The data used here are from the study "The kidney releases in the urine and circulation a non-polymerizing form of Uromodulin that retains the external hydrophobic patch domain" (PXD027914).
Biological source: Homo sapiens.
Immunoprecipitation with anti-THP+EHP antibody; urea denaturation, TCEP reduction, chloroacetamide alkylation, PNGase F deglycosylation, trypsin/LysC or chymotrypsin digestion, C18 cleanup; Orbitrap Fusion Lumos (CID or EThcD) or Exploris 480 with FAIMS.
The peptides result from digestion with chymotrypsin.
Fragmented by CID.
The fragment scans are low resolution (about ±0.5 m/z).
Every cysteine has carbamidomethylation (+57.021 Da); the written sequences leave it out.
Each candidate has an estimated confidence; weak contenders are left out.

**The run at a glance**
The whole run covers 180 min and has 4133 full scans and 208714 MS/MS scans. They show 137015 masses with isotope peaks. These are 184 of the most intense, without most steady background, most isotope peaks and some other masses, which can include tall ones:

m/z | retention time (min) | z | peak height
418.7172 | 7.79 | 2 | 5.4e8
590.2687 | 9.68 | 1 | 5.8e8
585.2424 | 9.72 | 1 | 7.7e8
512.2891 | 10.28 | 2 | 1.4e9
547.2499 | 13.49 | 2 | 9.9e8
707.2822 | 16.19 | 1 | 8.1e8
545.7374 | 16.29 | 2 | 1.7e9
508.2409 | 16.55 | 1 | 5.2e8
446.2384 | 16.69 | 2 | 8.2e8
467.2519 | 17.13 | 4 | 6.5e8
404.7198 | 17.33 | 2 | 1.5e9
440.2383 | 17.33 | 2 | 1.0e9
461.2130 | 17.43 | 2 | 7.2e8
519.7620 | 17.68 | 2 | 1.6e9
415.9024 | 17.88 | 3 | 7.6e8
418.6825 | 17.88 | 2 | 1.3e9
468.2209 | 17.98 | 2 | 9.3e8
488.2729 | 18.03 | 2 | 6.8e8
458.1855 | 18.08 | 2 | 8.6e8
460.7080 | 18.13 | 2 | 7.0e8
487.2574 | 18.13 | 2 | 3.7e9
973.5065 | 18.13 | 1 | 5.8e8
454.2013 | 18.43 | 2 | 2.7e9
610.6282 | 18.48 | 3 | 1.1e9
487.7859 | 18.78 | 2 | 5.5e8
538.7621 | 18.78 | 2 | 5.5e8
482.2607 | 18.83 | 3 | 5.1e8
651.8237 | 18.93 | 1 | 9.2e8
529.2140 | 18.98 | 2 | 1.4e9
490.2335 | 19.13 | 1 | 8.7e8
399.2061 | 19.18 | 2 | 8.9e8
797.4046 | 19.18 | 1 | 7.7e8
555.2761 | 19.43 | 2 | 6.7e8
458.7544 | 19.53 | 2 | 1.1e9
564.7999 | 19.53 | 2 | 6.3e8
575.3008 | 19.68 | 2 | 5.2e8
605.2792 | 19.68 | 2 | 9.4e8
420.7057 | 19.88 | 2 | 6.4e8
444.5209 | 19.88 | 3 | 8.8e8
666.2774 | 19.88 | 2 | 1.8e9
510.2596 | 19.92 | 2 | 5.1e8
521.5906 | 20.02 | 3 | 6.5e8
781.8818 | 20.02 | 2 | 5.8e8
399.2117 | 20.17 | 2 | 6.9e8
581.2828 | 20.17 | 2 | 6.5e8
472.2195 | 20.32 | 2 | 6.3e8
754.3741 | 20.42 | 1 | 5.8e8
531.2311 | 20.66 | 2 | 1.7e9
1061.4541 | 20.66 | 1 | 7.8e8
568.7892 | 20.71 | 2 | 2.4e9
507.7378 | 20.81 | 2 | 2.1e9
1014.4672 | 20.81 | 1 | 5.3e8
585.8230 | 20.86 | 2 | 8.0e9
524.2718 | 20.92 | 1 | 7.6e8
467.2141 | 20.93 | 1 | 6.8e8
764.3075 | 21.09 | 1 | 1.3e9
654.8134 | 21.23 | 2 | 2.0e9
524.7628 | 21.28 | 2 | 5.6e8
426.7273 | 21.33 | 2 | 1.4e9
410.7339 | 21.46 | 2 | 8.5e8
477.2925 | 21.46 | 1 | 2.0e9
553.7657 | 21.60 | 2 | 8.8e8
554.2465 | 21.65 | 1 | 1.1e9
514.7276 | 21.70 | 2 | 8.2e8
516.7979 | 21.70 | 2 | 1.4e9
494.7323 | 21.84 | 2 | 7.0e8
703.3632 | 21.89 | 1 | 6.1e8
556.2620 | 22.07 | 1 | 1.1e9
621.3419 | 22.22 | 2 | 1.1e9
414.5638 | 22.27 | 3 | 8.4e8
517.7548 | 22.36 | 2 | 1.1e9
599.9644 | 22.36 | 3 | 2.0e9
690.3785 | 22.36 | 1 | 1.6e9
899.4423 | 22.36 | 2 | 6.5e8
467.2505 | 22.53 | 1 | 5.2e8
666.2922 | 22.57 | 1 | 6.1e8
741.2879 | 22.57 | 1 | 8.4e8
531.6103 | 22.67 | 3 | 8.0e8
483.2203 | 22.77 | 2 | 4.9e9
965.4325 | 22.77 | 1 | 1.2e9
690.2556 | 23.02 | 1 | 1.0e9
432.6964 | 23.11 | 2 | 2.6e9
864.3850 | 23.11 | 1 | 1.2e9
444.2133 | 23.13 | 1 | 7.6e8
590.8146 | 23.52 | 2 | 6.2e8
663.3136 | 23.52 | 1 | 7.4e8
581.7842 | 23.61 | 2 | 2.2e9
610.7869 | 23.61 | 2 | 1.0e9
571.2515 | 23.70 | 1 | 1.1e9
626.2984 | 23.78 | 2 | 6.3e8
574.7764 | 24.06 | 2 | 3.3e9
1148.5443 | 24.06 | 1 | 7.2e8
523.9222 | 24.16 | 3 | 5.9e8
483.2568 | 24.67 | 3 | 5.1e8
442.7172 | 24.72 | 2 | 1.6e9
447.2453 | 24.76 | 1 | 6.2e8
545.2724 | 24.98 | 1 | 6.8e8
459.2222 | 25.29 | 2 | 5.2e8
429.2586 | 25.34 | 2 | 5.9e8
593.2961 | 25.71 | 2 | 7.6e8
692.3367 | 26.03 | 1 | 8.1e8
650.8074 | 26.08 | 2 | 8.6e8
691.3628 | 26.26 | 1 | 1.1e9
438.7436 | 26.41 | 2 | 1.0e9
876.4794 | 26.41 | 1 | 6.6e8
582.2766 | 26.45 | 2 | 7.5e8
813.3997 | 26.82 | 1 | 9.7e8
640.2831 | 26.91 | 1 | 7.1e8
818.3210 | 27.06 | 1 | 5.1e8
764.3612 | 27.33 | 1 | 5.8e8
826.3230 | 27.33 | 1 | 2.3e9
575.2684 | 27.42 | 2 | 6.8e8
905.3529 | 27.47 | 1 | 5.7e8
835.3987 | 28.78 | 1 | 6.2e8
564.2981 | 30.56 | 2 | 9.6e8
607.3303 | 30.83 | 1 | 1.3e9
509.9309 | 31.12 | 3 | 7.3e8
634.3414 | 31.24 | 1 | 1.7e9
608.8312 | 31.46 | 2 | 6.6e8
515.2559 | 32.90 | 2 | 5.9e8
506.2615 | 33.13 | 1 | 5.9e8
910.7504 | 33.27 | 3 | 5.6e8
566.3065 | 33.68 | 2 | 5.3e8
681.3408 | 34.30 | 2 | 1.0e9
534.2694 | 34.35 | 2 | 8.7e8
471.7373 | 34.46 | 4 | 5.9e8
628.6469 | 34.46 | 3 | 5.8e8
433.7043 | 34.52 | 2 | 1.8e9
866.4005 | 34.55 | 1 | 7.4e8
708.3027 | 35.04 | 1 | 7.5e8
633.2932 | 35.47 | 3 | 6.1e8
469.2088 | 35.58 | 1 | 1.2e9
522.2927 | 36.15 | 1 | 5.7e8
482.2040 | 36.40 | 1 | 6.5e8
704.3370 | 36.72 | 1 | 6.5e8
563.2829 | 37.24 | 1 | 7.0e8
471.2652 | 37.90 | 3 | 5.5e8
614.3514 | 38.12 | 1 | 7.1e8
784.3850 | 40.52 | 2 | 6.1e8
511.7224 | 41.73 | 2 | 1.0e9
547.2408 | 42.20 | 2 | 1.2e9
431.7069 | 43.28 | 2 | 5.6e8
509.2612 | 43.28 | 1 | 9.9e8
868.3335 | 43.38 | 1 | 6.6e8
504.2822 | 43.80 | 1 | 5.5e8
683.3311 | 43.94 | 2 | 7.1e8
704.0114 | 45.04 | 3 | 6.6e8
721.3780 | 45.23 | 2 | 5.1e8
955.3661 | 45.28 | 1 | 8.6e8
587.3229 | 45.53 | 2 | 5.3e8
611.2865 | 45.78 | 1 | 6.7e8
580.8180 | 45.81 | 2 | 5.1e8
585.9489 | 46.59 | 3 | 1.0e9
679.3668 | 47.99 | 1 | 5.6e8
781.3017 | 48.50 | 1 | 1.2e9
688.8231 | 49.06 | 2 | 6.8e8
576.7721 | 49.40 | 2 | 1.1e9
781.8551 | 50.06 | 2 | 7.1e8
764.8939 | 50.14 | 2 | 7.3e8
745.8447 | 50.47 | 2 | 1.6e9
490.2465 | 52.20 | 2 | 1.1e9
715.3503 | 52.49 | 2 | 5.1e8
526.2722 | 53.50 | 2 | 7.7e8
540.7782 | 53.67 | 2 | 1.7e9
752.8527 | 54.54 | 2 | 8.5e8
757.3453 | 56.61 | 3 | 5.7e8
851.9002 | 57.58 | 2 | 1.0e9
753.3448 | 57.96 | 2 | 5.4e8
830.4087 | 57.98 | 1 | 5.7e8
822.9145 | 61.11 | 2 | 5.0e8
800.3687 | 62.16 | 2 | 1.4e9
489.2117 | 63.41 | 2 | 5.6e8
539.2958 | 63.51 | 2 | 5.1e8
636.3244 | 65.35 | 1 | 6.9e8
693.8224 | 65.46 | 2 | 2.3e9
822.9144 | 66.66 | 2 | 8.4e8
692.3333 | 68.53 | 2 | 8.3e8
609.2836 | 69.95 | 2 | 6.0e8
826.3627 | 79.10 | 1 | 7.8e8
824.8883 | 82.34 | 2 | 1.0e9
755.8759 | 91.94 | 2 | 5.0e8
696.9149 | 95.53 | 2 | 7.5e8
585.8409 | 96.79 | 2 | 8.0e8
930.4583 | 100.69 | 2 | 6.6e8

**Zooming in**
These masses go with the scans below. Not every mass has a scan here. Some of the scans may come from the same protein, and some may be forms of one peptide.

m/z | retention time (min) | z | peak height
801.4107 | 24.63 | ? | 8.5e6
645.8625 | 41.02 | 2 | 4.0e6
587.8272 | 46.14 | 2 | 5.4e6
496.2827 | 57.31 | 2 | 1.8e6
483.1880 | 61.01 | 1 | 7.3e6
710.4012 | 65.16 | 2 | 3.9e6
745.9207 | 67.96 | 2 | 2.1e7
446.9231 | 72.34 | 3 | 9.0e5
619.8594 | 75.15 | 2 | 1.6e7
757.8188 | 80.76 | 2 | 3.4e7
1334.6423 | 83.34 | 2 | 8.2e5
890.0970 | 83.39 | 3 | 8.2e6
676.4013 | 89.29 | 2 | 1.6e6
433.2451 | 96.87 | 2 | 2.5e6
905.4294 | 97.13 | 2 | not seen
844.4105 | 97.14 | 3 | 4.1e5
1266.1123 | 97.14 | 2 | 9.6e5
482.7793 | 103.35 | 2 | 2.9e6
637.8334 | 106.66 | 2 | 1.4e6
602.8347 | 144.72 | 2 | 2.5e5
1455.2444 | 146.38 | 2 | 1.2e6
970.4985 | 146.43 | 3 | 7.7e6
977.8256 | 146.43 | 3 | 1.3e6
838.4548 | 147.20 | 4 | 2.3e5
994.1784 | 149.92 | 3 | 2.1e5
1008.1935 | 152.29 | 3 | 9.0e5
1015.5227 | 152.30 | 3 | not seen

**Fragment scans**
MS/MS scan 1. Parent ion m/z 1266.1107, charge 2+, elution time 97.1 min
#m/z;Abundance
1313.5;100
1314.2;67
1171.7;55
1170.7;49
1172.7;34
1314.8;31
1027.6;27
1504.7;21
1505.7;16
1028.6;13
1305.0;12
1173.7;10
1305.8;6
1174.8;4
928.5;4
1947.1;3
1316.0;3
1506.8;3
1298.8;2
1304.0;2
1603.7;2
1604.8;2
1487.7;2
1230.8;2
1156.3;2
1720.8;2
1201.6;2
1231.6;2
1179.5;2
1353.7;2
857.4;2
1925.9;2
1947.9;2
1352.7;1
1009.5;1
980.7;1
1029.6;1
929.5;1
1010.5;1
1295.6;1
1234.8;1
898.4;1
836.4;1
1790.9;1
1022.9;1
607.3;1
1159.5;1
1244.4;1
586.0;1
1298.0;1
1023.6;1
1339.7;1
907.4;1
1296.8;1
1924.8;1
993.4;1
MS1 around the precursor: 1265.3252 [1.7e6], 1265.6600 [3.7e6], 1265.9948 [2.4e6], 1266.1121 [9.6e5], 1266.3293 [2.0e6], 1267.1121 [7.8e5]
Potential peptides:
1. IGEKGTEAAAVPEVELSDQPENTF, probability 0.90
From: Thyroxine-binding globulin (SERPINA7, P05543)
Peaks accounted for:
b10: 928.5
b10 iso1: 929.5
b11: 1027.6
b11 iso1: 1028.6
y13-NH3: 1487.7
y13: 1504.7
y13 iso1: 1505.7
y14: 1603.7
y14 iso1: 1604.8

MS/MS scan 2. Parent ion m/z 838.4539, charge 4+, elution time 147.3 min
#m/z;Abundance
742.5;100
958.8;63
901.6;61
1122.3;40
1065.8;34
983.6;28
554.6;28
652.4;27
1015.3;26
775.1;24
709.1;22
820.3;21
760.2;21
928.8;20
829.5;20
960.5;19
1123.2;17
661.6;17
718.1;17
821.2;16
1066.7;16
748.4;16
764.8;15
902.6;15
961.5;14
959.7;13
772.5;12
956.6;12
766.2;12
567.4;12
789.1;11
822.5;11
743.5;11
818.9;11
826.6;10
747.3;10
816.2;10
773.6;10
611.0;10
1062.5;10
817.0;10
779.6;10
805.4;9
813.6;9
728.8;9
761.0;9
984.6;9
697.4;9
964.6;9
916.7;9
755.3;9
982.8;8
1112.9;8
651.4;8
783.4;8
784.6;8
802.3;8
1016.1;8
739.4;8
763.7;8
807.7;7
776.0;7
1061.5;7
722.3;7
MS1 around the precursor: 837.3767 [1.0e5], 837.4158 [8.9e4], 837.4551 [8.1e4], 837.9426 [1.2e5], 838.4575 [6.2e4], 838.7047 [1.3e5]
Potential peptides:
1. SRLPIPESQVITINPELPVEEAAEDYAKKL isolated at M+1, probability 0.60
From: 6-phosphogluconolactonase (PGLS, O95336), if the peptide is right
Peaks accounted for:
b5: 567.4
b11 2+: 611.0
b12 2+: 661.6
b13 2+: 718.1
b14 2+: 775.1
y16 2+: 901.6
y17 2+: 958.8
y18 2+: 1015.3
y19 2+: 1065.8
y20 2+: 1122.3

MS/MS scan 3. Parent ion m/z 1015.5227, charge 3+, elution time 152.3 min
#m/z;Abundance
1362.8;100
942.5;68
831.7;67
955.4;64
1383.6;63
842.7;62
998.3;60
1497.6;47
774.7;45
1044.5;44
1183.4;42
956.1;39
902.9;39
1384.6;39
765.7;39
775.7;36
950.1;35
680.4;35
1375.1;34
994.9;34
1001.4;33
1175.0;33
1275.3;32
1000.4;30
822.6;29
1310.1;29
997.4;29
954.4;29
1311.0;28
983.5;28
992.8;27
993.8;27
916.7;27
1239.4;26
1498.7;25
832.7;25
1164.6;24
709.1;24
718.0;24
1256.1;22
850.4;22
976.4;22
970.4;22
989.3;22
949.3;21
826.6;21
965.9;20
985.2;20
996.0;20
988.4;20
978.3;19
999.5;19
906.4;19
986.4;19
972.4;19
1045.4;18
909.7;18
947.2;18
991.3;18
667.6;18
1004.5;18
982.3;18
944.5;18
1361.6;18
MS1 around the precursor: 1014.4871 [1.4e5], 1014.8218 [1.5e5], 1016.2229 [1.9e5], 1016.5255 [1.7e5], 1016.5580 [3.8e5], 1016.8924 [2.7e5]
Potential peptides:
1. LSRLPIPESQVITINPELPVEEAAEDY and a sodium ion in place of a proton (+21.982 Da), position not fixed by the fragments, probability 0.90
From: 6-phosphogluconolactonase (PGLS, O95336)
Peaks accounted for:
b12 2+: 667.6
b6: 680.4
b13-H2O 2+: 709.1
b13 2+: 718.0
b14 2+: 774.7
b15-H2O 2+: 822.6
b15 2+: 831.7
b8: 906.4
b17 2+: 944.5
y8: 947.2
b18 2+: 1001.4
y9: 1044.5
y9 iso1: 1045.4
b21 2+: 1175.0
b22 2+: 1239.4
b24 2+: 1310.1
b25 2+: 1375.1
y12: 1383.6
y12 iso1: 1384.6
y13: 1497.6
y13 iso1: 1498.7

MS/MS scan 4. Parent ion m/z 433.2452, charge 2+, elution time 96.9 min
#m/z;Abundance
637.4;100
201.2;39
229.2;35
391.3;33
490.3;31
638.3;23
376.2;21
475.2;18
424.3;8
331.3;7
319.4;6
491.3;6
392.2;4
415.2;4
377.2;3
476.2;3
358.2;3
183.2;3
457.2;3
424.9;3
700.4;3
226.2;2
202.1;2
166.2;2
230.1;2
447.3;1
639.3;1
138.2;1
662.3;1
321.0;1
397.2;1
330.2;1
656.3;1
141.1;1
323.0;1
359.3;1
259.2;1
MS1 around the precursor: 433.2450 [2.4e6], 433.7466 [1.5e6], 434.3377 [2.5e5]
Potential peptides:
1. DLFVPKF, probability 0.99
From: Thyroxine-binding globulin (SERPINA7, P05543)
Peaks accounted for:
y1: 166.2
a2: 201.2
b2: 229.2
y5 2+: 319.4
b3-H2O: 358.2
b3-H2O iso1: 359.3
b3: 376.2
b3 iso1: 377.2
y3: 391.3
y3 iso1: 392.2
precursor-H2O 2+: 424.3
b4-H2O: 457.2
b4: 475.2
b4 iso1: 476.2
y4: 490.3
y4 iso1: 491.3
y5: 637.4
y5 iso1: 638.3
b6: 700.4

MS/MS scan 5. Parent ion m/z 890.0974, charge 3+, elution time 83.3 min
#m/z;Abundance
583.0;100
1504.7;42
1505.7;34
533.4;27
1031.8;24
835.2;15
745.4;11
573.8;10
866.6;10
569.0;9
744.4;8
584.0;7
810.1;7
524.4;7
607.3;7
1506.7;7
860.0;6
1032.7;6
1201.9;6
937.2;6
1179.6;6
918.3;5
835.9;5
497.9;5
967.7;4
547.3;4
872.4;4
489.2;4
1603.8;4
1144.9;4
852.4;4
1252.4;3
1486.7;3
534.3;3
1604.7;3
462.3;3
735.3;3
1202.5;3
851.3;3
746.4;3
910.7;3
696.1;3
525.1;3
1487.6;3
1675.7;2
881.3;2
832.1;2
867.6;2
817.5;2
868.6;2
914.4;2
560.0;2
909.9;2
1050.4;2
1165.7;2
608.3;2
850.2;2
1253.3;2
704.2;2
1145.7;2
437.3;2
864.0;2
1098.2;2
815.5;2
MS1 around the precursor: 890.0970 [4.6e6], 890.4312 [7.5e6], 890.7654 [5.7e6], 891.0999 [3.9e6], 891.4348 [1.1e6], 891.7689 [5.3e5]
Potential peptides:
1. HIGEKGTEAAAVPEVELSDQPENTF, probability 0.99
From: Thyroxine-binding globulin (SERPINA7, P05543)
Peaks accounted for:
b4: 437.3
b9 2+: 462.3
b11 2+: 533.4
b5-H2O: 547.3
b12-H2O 2+: 573.8
b12 2+: 583.0
y5: 607.3
y5 iso1: 608.3
b14 2+: 696.1
y6: 735.3
b15 2+: 745.4
b16 2+: 810.1
b24 3+ or b8-NH3: 835.2
b8: 852.4
b17 2+: 866.6
b18 2+: 909.9
b19 2+: 967.7
b20 2+: 1031.8
y9: 1050.4
y10: 1179.6
b23 2+: 1201.9
b24 2+: 1252.4
y13-H2O: 1486.7
y13-H2O iso1: 1487.6
y13: 1504.7
y13 iso1: 1505.7
y14: 1603.8
y14 iso1: 1604.7

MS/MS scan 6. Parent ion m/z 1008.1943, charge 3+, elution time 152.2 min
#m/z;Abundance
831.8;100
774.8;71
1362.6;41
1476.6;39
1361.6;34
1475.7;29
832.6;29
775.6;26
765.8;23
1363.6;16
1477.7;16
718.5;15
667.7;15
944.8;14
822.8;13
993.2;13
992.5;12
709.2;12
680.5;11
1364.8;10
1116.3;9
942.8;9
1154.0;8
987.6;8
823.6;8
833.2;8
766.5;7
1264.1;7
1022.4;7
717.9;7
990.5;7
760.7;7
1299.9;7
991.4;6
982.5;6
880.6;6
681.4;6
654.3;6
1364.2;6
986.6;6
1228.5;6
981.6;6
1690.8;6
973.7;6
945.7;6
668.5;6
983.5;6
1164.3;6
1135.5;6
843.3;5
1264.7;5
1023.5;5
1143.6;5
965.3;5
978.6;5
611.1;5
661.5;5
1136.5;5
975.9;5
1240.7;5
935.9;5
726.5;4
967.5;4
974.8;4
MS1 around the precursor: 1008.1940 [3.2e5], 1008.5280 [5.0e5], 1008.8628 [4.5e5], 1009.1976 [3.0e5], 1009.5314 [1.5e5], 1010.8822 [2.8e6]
Relative to scan 3, this peptide measures about 21.99 Da lighter. Recurring here: that scan's b6, b12 2+, b13 2+, b14 2+, b15 2+ and b17 2+. Shifted by that mass: that scan's y9 to 1022.4, y12 to 1361.6, y13 to 1475.7.
Potential peptides:
1. LSRLPIPESQVITINPELPVEEAAEDY, probability 0.99
From: 6-phosphogluconolactonase (PGLS, O95336)
Peaks accounted for:
b12 2+: 667.7
b6: 680.5
b6 iso1: 681.4
b13-H2O 2+: 709.2
b13 2+: 717.9
b14 2+: 774.8
b15 2+: 831.8
b17 2+: 944.8
b18-H2O 2+ or b18-NH3 2+: 992.5
y9: 1022.4
y9 iso1: 1023.5
y10: 1135.5
y10 iso1: 1136.5
y11: 1264.7
y12: 1361.6
y13: 1475.7

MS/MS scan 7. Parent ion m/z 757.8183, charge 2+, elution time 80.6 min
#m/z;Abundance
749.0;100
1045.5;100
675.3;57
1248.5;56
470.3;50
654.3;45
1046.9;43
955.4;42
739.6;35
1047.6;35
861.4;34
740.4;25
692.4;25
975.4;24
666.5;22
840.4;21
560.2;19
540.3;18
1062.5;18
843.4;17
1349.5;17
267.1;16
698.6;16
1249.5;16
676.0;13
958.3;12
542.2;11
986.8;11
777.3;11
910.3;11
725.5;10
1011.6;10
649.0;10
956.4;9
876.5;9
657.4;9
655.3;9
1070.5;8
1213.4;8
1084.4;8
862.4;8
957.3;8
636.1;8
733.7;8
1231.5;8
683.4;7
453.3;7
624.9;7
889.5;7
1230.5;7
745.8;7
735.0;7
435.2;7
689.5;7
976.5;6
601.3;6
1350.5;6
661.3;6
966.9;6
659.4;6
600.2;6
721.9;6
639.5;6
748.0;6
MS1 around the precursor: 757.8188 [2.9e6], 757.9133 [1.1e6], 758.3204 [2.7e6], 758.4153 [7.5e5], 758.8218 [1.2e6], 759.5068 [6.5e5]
Potential peptides:
1. TVTEEDWNSGETF, probability 0.99
Peaks accounted for:
y2: 267.1
y4-H2O: 435.2
y4: 453.3
y5: 540.3
b5-H2O: 542.2
b5: 560.2
y6: 654.3
y6 iso1: 655.3
b6: 675.3
precursor-H2O 2+: 749.0
y7: 840.4
b7-H2O: 843.4
b7: 861.4
b7 iso1: 862.4
y8: 955.4
y8 iso1: 956.4
b8-NH3: 958.3
b8: 975.4
b8 iso1: 976.5
b9: 1062.5
y9: 1084.4
y10: 1213.4
b11-H2O: 1230.5
b11-NH3: 1231.5
b11: 1248.5
b11 iso1: 1249.5
b12: 1349.5
b12 iso1: 1350.5

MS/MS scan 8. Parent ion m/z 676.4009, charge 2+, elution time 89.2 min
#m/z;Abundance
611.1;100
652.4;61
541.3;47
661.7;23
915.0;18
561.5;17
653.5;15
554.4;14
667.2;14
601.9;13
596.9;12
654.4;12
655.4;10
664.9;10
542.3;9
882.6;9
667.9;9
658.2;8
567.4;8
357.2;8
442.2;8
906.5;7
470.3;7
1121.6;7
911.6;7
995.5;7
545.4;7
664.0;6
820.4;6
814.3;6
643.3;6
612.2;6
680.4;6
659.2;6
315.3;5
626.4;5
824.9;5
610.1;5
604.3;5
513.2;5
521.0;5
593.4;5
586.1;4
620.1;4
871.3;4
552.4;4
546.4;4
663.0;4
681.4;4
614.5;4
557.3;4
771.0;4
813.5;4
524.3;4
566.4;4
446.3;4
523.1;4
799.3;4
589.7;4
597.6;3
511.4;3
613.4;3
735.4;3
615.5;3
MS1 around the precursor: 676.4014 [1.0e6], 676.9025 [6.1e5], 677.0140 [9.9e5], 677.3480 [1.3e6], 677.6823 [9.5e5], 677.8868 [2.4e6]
Potential peptides:
1. LSRLPIPESQVI, probability 0.99
From: 6-phosphogluconolactonase (PGLS, O95336)
Peaks accounted for:
b3: 357.2
y4: 446.3
b4: 470.3
y5-H2O: 557.3
b10 2+: 561.5
b5: 567.4
b11 2+ or y11-H2O 2+: 611.1
a6: 652.4
precursor-H2O 2+: 667.2
b6: 680.4
y8: 882.6
b8: 906.5
y9: 995.5
b10: 1121.6

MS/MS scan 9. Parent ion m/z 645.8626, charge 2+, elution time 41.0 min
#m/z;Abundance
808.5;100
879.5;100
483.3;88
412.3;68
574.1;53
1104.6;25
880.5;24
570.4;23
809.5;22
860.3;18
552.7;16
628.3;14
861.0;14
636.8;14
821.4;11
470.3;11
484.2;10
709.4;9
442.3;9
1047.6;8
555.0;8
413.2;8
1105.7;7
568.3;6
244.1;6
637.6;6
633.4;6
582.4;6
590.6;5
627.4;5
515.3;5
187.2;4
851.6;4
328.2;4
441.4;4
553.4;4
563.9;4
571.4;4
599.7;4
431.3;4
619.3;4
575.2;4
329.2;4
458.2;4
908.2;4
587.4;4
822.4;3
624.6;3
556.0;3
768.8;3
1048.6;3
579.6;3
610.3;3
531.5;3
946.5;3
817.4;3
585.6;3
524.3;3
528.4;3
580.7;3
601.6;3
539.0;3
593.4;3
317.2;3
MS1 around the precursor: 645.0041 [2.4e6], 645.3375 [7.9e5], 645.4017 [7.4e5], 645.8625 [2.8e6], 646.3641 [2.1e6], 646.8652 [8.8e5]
Potential peptides:
1. ARELPAAVAPAGPA, probability 0.99
From: 6-phosphogluconolactonase (PGLS, O95336)
Peaks accounted for:
y2: 187.2
y3: 244.1
y5: 412.3
y5 iso1: 413.2
a4: 442.3
b4: 470.3
y6: 483.3
y6 iso1: 484.2
y7: 582.4
precursor-H2O 2+: 636.8
b7: 709.4
b8: 808.5
b8 iso1: 809.5
y10: 821.4
y10 iso1: 822.4
b9: 879.5
b9 iso1: 880.5
b11: 1047.6
b11 iso1: 1048.6
b12: 1104.6
b12 iso1: 1105.7

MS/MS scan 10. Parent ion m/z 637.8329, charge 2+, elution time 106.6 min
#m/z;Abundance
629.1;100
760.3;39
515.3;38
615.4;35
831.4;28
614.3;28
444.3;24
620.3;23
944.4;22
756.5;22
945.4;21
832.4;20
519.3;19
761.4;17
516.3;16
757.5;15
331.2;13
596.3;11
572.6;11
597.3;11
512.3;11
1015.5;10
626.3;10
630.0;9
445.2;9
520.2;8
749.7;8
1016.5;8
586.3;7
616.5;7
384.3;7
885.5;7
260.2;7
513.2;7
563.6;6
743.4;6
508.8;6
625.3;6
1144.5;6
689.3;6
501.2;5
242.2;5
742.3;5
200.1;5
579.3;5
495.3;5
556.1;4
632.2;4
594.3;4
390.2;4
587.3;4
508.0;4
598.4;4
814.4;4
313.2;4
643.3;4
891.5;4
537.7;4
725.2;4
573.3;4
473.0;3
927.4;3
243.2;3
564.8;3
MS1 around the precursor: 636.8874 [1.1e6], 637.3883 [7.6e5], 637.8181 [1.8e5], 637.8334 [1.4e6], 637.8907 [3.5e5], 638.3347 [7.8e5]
Potential peptides:
1. SSSQELGAALAQL, probability 0.99
From: 6-phosphogluconolactonase (PGLS, O95336)
Peaks accounted for:
y2-H2O: 242.2
y2: 260.2
y3-H2O: 313.2
y3: 331.2
b4: 390.2
y4: 444.3
y4 iso1: 445.2
b5-H2O: 501.2
y5: 515.3
y5 iso1: 516.3
b5: 519.3
b5 iso1: 520.2
y6: 586.3
b6-H2O: 614.3
y7-H2O: 625.3
y7-NH3: 626.3
precursor-H2O 2+: 629.1
b6: 632.2
y7: 643.3
b7: 689.3
b8-H2O: 742.3
b8-NH3: 743.4
y8: 756.5
b8: 760.3
b8 iso1: 761.4
b9-NH3: 814.4
b9: 831.4
y9: 885.5
b10-NH3: 927.4
b10: 944.4
b11: 1015.5
b11 iso1: 1016.5

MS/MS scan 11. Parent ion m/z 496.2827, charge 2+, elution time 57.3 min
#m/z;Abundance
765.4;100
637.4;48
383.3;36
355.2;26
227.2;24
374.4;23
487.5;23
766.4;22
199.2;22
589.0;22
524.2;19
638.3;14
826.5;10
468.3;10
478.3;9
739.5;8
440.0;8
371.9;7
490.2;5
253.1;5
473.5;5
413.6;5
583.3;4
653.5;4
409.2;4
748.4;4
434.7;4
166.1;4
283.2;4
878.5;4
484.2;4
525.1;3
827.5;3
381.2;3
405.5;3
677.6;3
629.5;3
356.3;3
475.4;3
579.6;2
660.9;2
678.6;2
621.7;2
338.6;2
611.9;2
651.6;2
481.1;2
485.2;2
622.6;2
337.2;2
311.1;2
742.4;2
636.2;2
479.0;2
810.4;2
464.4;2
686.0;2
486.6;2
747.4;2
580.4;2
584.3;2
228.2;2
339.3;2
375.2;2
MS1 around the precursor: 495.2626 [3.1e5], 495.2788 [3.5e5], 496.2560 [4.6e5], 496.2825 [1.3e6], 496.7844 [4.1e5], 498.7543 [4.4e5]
Potential peptides:
1. IIQIDRSF, probability 0.99
From: Thyroxine-binding globulin (SERPINA7, P05543)
Peaks accounted for:
y1: 166.1
a2: 199.2
b2: 227.2
y2: 253.1
b3-H2O: 337.2
b3: 355.2
b3 iso1: 356.3
y6-H2O 2+: 374.4
y6 2+: 383.3
y3: 409.2
b4: 468.3
precursor-H2O 2+: 487.5
y4: 524.2
y4 iso1: 525.1
b5: 583.3
b5 iso1: 584.3
y5: 637.4
y5 iso1: 638.3
b6: 739.5
y6-H2O: 747.4
y6-NH3: 748.4
y6: 765.4
y6 iso1: 766.4
b7: 826.5
b7 iso1: 827.5
y7: 878.5

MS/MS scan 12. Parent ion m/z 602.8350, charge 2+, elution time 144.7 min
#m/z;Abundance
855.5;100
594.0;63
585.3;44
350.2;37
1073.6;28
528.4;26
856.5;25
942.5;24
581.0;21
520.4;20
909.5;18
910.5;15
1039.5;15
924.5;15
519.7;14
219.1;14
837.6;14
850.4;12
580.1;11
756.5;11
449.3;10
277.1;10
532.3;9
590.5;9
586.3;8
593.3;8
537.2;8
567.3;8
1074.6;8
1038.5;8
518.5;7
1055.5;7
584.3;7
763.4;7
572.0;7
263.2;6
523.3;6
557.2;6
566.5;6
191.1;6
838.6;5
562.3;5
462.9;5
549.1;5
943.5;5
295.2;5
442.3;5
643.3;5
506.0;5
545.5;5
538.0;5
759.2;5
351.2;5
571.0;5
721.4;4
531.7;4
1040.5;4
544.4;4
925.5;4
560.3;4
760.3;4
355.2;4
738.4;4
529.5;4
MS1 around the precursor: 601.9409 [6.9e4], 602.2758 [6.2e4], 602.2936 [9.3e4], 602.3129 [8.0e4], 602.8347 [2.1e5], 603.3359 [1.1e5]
Potential peptides:
1. ALGLSGGSLVSML, probability 0.99
From: 6-phosphogluconolactonase (PGLS, O95336)
Peaks accounted for:
y2: 263.2
y3: 350.2
y3 iso1: 351.2
b4: 355.2
b5: 442.3
y4: 449.3
y5-H2O: 544.4
y5: 562.3
precursor-H2O 2+: 594.0
b8: 643.3
b9-H2O: 738.4
b9: 756.5
y8: 763.4
b10-H2O: 837.6
b10-H2O iso1: 838.6
y9: 850.4
b10: 855.5
b10 iso1: 856.5
b11-H2O: 924.5
b11-H2O iso1: 925.5
b11: 942.5
b11 iso1: 943.5
b12-H2O: 1055.5
b12: 1073.6
b12 iso1: 1074.6

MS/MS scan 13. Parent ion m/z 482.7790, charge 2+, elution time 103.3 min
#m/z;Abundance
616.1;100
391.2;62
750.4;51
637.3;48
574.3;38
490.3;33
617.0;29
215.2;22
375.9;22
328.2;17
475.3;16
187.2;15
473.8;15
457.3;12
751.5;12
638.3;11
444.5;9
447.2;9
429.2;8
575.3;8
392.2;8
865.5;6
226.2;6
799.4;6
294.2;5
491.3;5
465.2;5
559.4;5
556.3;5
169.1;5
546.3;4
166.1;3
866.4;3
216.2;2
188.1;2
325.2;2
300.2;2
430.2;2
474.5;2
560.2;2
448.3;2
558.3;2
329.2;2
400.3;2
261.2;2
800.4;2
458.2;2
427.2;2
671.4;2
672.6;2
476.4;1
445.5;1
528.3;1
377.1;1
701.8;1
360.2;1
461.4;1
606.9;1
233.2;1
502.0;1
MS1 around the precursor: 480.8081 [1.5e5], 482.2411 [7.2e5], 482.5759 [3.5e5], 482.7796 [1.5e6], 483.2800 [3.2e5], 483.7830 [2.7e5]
Compared with scan 4, the neutral mass is about 99.07 Da heavier. Shared peaks include that scan's y1, y3, y4 and y5. Shifted by that mass: that scan's b2 to 328.2 (b3 here), b3 to 475.3 (b4 here), b4 to 574.3 (b5 here), b6 to 799.4 (b7 here).
Potential peptides:
1. VDLFVPKF, probability 0.99
From: Thyroxine-binding globulin (SERPINA7, P05543)
Peaks accounted for:
y1: 166.1
a2: 187.2
b2: 215.2
y2: 294.2
a3: 300.2
b3: 328.2
y6 2+: 375.9
y3: 391.2
y3 iso1: 392.2
a4: 447.2
b4-H2O: 457.3
b4-H2O iso1: 458.2
precursor-H2O 2+: 473.8
b4: 475.3
b4 iso1: 476.4
y4: 490.3
y4 iso1: 491.3
a5: 546.3
b5-H2O: 556.3
b5: 574.3
b5 iso1: 575.3
y5: 637.3
y5 iso1: 638.3
b6: 671.4
y6: 750.4
y6 iso1: 751.5
b7: 799.4
b7 iso1: 800.4
y7: 865.5
y7 iso1: 866.4

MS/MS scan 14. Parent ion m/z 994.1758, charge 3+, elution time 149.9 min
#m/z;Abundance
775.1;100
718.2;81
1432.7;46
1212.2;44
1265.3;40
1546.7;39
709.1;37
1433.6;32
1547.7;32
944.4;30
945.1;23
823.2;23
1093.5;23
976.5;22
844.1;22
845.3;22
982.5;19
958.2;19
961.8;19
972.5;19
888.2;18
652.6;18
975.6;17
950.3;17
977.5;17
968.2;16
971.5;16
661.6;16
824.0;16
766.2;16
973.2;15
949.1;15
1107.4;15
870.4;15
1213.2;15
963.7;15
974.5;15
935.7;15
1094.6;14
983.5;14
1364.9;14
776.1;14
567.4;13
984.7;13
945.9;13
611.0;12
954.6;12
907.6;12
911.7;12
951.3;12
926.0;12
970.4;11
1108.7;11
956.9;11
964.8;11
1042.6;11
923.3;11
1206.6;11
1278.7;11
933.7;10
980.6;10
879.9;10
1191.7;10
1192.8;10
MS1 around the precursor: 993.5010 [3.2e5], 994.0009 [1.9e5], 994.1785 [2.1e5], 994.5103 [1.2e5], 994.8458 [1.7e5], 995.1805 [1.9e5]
Potential peptides:
1. SRLPIPESQVITINPELPVEEAAEDYA, probability 0.90
From: 6-phosphogluconolactonase (PGLS, O95336)
Peaks accounted for:
b5: 567.4
b11 2+: 611.0
b12 2+: 661.6
b13-H2O 2+: 709.1
b13 2+: 718.2
b14 2+: 775.1
b16 2+: 888.2
b17-H2O 2+: 935.7
b19 2+: 1042.6
y10: 1093.5
y10 iso1: 1094.6
b20 2+ or b10: 1107.4
y11: 1206.6
b25 2+: 1364.9
y13: 1432.7
y13 iso1: 1433.6
y14: 1546.7
y14 iso1: 1547.7

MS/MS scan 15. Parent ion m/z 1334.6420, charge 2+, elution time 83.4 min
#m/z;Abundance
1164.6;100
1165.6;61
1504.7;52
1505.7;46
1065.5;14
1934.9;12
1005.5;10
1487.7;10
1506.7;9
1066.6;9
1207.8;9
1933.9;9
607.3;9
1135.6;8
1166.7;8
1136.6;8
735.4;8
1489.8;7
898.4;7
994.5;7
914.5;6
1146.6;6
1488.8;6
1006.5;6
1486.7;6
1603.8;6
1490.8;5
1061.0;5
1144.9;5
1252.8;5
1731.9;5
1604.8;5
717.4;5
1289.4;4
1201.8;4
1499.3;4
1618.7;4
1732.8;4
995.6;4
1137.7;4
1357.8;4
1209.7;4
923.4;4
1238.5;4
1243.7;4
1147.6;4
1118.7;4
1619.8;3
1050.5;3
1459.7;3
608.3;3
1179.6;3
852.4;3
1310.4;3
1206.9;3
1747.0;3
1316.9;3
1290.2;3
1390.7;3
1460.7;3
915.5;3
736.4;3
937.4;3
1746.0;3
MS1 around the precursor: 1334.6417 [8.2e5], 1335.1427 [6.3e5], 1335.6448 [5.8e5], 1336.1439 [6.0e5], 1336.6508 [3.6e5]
The same neutral mass as scan 5, in a different charge state and at about the same time. Shared peaks include scan 5's b8, y5, y6, y9, y10, y13 and y14.
Potential peptides:
1. HIGEKGTEAAAVPEVELSDQPENTF, probability 0.99
From: Thyroxine-binding globulin (SERPINA7, P05543)
Peaks accounted for:
y5: 607.3
y5 iso1: 608.3
y6-H2O: 717.4
y6: 735.4
y6 iso1: 736.4
b8: 852.4
b9: 923.4
y8: 937.4
b10: 994.5
b10 iso1: 995.6
y9: 1050.5
b11: 1065.5
b11 iso1: 1066.6
b22-H2O 2+: 1135.6
b12-H2O: 1146.6
b12: 1164.6
b12 iso1: 1165.6
y10: 1179.6
y23 2+: 1209.7
b13-H2O: 1243.7
y13-H2O: 1486.7
y13-NH3: 1487.7
y13-NH3 iso1: 1488.8
b15: 1489.8
b15 iso1: 1490.8
y13: 1504.7
y13 iso1: 1505.7
y14: 1603.8
y14 iso1: 1604.8
b16: 1618.7
b16 iso1: 1619.8
b17: 1731.9
b17 iso1: 1732.8
b19: 1933.9
b19 iso1: 1934.9

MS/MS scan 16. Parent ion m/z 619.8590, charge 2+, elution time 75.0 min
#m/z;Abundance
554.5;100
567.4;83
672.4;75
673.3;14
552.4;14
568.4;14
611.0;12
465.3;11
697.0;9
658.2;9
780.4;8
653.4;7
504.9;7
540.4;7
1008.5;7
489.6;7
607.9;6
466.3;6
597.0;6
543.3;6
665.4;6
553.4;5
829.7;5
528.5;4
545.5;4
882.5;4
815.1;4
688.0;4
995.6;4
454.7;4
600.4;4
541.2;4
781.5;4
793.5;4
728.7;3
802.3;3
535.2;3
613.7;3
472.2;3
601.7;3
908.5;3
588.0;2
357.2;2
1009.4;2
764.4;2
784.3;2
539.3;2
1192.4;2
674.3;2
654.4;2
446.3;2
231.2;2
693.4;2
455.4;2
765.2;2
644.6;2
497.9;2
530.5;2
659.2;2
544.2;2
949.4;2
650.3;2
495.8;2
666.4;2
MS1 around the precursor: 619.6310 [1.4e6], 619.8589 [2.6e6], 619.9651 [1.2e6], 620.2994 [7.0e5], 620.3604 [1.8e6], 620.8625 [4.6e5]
Relative to scan 8, the neutral mass is about 113.08 Da lighter. Shared peaks include that scan's y4, y8 and y9. Moved by the same mass: scan 8's b4 to 357.2 (b3 here), b6 to 567.4 (b5 here), b8 to 793.5 (b7 here), b10 to 1008.5 (b9 here).
Potential peptides:
1. SRLPIPESQVI, probability 0.99
From: 6-phosphogluconolactonase (PGLS, O95336)
Peaks accounted for:
y2: 231.2
b3: 357.2
y4: 446.3
a5: 539.3
b10 2+: 554.5
b5: 567.4
b5 iso1: 568.4
precursor-H2O 2+: 611.0
y6: 672.4
y6 iso1: 673.3
b7: 793.5
y8: 882.5
y9: 995.6
b9: 1008.5
b9 iso1: 1009.4

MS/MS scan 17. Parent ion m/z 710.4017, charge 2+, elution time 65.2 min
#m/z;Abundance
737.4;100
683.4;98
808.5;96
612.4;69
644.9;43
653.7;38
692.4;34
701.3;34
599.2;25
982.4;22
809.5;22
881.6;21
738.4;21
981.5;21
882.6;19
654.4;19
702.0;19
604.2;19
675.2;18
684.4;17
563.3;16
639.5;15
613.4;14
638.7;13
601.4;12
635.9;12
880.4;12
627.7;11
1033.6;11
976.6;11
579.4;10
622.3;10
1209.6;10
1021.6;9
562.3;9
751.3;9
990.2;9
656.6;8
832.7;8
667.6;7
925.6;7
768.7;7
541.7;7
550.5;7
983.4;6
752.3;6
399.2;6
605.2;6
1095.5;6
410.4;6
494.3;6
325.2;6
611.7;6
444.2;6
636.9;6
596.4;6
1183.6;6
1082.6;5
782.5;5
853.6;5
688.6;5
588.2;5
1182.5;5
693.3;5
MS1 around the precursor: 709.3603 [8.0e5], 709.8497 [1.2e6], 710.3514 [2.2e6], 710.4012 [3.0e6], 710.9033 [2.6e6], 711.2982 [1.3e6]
Potential peptides:
1. RELPAAVAPAGPASL, probability 0.99
From: 6-phosphogluconolactonase (PGLS, O95336)
Peaks accounted for:
b3: 399.2
y5: 444.2
b5-NH3: 550.5
b13 2+: 601.4
y7: 612.4
y7 iso1: 613.4
b14 2+: 644.9
y8: 683.4
y8 iso1: 684.4
precursor-H2O 2+: 701.3
b7: 737.4
b7 iso1: 738.4
y9: 782.5
b8: 808.5
b8 iso1: 809.5
y10: 853.6
b10: 976.6
y12: 1021.6
b11: 1033.6
b13-H2O: 1183.6

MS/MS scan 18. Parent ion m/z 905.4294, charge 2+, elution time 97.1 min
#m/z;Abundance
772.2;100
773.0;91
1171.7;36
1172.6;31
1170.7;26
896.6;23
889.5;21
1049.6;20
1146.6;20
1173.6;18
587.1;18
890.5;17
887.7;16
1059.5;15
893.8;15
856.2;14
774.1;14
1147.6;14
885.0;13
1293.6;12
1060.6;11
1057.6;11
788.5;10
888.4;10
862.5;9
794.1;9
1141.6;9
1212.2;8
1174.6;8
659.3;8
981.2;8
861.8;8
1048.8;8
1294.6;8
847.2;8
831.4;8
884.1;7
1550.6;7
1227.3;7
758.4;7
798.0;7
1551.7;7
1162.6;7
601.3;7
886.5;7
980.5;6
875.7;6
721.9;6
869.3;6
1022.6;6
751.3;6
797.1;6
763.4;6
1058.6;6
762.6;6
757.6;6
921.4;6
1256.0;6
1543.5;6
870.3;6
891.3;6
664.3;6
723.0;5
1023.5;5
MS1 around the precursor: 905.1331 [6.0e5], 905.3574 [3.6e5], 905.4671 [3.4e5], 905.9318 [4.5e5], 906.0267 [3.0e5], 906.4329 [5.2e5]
Potential peptides:
1. SENADFSGLTEDNGLKL, probability 0.90
From: Thyroxine-binding globulin (SERPINA7, P05543)
Peaks accounted for:
y6: 659.3
b6: 664.3
b7: 751.3
y7 or y15-H2O 2+: 788.5
y8: 889.5
precursor-H2O 2+: 896.6
b9: 921.4
b10: 1022.6
y10: 1059.5
y10 iso1: 1060.6
y11: 1146.6
y11 iso1: 1147.6
y12: 1293.6
y12 iso1: 1294.6
b15: 1550.6
b15 iso1: 1551.7

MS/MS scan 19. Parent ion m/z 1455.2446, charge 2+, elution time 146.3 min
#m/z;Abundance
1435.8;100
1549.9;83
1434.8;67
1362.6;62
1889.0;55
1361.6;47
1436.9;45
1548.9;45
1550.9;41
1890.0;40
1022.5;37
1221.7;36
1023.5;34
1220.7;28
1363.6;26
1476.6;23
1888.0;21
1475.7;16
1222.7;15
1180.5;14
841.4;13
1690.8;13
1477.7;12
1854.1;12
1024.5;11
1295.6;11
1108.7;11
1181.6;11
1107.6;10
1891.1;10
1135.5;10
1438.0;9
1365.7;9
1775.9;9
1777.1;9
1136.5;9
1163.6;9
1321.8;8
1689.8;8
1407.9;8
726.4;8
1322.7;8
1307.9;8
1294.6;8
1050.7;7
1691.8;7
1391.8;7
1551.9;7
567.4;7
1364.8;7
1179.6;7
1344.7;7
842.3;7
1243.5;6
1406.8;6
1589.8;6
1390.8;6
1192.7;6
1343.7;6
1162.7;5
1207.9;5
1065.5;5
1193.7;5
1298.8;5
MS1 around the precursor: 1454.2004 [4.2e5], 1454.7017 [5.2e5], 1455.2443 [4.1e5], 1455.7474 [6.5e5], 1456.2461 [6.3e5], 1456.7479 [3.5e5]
Compared with scan 14, the neutral mass is about 71.03 Da lighter. Recurring here: that scan's b5. Shifted by that mass: scan 14's y10 to 1022.5 (y9 here), y11 to 1135.5 (y10 here), y13 to 1361.6 (y12 here), y14 to 1475.7 (y13 here).
Potential peptides:
1. SRLPIPESQVITINPELPVEEAAEDY, probability 0.90
From: 6-phosphogluconolactonase (PGLS, O95336)
Peaks accounted for:
b5: 567.4
y9: 1022.5
b10: 1107.6
y10: 1135.5
y10 iso1: 1136.5
a11: 1192.7
b11: 1220.7
b12: 1321.8
b12 iso1: 1322.7
y12-H2O: 1343.7
y12: 1361.6
a13: 1406.8
b13: 1434.8
y13: 1475.7
b14: 1548.9
y15: 1689.8
b17: 1888.0

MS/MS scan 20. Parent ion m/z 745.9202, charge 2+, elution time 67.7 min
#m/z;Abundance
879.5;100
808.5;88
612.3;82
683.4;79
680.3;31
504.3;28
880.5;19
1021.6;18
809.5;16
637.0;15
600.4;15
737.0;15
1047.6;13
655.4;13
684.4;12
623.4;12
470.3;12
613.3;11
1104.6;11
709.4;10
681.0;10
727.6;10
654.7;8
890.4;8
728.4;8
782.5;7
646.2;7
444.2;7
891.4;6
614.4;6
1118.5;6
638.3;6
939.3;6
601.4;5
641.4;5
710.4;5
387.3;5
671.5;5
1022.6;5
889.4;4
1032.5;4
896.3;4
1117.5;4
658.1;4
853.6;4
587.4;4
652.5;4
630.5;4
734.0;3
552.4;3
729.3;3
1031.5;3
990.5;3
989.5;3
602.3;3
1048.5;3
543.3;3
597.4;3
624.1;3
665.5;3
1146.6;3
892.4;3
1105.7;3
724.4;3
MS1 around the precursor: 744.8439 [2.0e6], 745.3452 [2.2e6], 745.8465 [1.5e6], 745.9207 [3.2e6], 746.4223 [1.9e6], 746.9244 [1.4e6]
Against scan 17, this peptide measures about 71.04 Da heavier. Recurring here: that scan's y5, y7, y8, y9, y10 and y12. Shifted by that mass: that scan's b3 to 470.3 (b4 here), b7 to 808.5 (b8 here), b8 to 879.5 (b9 here), b10 to 1047.6 (b11 here), b11 to 1104.6 (b12 here).
Potential peptides:
1. ARELPAAVAPAGPASL, probability 0.99
From: 6-phosphogluconolactonase (PGLS, O95336)
Peaks accounted for:
y4: 387.3
y5: 444.2
b4: 470.3
y7: 612.3
y7 iso1: 613.3
b14 2+: 637.0
b6: 638.3
b15 2+: 680.3
y8: 683.4
y8 iso1: 684.4
b7: 709.4
precursor-H2O 2+: 737.0
y9: 782.5
b8: 808.5
b8 iso1: 809.5
y10: 853.6
b9: 879.5
b9 iso1: 880.5
y12: 1021.6
y12 iso1: 1022.6
b11: 1047.6
b11 iso1: 1048.5
b12: 1104.6
b12 iso1: 1105.7

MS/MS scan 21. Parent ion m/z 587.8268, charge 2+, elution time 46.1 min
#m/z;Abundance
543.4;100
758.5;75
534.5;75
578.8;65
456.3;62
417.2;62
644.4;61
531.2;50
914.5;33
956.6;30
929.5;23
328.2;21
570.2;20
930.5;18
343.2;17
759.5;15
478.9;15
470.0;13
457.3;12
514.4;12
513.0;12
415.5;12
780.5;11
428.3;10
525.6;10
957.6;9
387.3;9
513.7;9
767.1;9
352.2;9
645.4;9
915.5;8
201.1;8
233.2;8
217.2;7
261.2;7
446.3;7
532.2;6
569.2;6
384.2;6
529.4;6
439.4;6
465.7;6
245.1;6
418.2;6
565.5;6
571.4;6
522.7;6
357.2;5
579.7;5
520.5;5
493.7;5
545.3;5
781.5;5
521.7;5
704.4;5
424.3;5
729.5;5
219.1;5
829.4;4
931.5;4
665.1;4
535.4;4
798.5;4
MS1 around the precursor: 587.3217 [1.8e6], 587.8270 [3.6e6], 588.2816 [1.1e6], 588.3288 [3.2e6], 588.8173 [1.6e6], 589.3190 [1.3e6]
Potential peptides:
1. FLGKVVNPTEA, probability 0.99
From: Thyroxine-binding globulin (SERPINA7, P05543)
Peaks accounted for:
y2-H2O: 201.1
y2: 219.1
a2: 233.2
b2: 261.2
y4: 417.2
y4 iso1: 418.2
b4-H2O: 428.3
b4: 446.3
b9 2+: 478.9
y10 2+: 514.4
y5: 531.2
y5 iso1: 532.2
b10 2+: 543.4
b5: 545.3
precursor-H2O 2+: 578.8
b6: 644.4
b6 iso1: 645.4
y7: 729.5
b7: 758.5
b7 iso1: 759.5
y9: 914.5
y9 iso1: 915.5
b9: 956.6
b9 iso1: 957.6

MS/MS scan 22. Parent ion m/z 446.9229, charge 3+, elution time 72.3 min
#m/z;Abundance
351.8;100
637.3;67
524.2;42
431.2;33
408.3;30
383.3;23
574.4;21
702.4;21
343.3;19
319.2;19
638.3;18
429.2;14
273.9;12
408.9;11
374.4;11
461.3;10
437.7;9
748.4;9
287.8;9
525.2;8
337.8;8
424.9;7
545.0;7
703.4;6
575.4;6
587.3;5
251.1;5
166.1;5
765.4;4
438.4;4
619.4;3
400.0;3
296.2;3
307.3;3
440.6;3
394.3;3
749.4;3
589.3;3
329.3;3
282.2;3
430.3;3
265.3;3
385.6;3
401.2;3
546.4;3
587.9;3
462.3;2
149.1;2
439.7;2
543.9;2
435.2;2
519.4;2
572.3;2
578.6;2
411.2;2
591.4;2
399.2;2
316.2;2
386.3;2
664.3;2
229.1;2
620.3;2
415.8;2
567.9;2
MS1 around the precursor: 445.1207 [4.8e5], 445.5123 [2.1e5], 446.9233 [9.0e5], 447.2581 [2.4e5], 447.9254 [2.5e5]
Relative to scan 11, the neutral mass is about 347.20 Da heavier. Shared peaks include scan 11's y1, y4, y5, y6 and y6 2+. Shifted by that mass: scan 11's b2 to 574.4 (b5 here), b3 to 702.4 (b6 here).
Potential peptides:
1. LHPIIQIDRSF, probability 0.99
From: Thyroxine-binding globulin (SERPINA7, P05543)
Peaks accounted for:
y1: 166.1
b2: 251.1
b5 2+: 287.8
y5 2+: 319.2
b6 2+: 351.8
y6-H2O 2+: 374.4
y6 2+: 383.3
b7 2+: 408.3
y7-H2O 2+ or y7-NH3 2+: 431.2
b4: 461.3
b4 iso1: 462.3
y4: 524.2
y4 iso1: 525.2
b9 2+: 543.9
y9 2+: 545.0
b5: 574.4
b5 iso1: 575.4
b10 2+: 587.3
y5-H2O: 619.4
y5-H2O iso1: 620.3
y5: 637.3
y5 iso1: 638.3
b6: 702.4
b6 iso1: 703.4
y6-NH3: 748.4
y6-NH3 iso1: 749.4
y6: 765.4

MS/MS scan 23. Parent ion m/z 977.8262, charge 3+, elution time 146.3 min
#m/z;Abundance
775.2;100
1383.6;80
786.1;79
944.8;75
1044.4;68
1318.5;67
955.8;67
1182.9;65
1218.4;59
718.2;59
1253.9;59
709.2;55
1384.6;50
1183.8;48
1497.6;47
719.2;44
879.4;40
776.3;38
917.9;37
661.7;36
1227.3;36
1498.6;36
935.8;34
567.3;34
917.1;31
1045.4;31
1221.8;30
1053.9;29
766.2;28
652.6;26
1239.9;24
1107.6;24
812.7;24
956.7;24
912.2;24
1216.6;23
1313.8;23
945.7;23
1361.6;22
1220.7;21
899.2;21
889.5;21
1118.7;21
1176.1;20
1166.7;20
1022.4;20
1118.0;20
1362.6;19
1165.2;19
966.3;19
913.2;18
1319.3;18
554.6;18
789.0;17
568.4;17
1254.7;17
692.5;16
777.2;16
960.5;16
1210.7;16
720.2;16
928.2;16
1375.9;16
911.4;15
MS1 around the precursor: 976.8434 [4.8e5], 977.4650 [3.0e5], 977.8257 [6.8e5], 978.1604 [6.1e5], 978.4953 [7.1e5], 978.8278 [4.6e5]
Potential peptides: unknown

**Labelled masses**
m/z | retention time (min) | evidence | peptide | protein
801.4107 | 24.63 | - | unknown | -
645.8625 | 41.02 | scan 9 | ARELPAAVAPAGPA | PGLS
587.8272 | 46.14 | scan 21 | FLGKVVNPTEA | SERPINA7
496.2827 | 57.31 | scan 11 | IIQIDRSF | SERPINA7
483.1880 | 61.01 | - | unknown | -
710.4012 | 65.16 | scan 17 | RELPAAVAPAGPASL | PGLS
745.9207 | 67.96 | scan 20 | ARELPAAVAPAGPASL | PGLS
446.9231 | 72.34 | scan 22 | LHPIIQIDRSF | SERPINA7
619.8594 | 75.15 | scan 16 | SRLPIPESQVI | PGLS
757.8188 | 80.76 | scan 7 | TVTEEDWNSGETF | -
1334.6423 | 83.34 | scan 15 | HIGEKGTEAAAVPEVELSDQPENTF | SERPINA7
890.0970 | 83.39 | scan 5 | HIGEKGTEAAAVPEVELSDQPENTF | SERPINA7
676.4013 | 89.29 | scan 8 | LSRLPIPESQVI | PGLS
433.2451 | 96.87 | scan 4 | DLFVPKF | SERPINA7
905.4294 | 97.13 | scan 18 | SENADFSGLTEDNGLKL | SERPINA7
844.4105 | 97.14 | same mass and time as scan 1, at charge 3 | IGEKGTEAAAVPEVELSDQPENTF | SERPINA7
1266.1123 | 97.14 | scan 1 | IGEKGTEAAAVPEVELSDQPENTF | SERPINA7
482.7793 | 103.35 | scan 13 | VDLFVPKF | SERPINA7
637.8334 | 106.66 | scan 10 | SSSQELGAALAQL | PGLS
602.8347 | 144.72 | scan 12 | ALGLSGGSLVSML | PGLS
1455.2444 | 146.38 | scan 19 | SRLPIPESQVITINPELPVEEAAEDY | PGLS
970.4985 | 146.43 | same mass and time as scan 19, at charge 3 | SRLPIPESQVITINPELPVEEAAEDY | PGLS
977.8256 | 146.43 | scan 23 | unknown | -
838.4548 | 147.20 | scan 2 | SRLPIPESQVITINPELPVEEAAEDYAKKL isolated at M+1 (uncertain) | PGLS, if the peptide is right
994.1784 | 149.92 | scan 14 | SRLPIPESQVITINPELPVEEAAEDYA | PGLS
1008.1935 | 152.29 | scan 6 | LSRLPIPESQVITINPELPVEEAAEDY | PGLS
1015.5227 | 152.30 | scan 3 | LSRLPIPESQVITINPELPVEEAAEDY plus a sodium ion in place of a proton (+21.982 Da), site not determined | PGLS

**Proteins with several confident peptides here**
- Scans 1, 4, 5, 11, 13, 15, 18, 21 and 22: 8 peptides of Thyroxine-binding globulin (SERPINA7, P05543). These scans cover residues 301-308, 330-346, 356-391 and 405-415 of its 415 residues.
- Scans 3, 6, 8, 9, 10, 12, 14, 16, 17, 19 and 20: 10 peptides of 6-phosphogluconolactonase (PGLS, O95336). These scans cover residues 13-25, 42-70 and 100-127 of its 258 residues. Scan 2 may belong here too.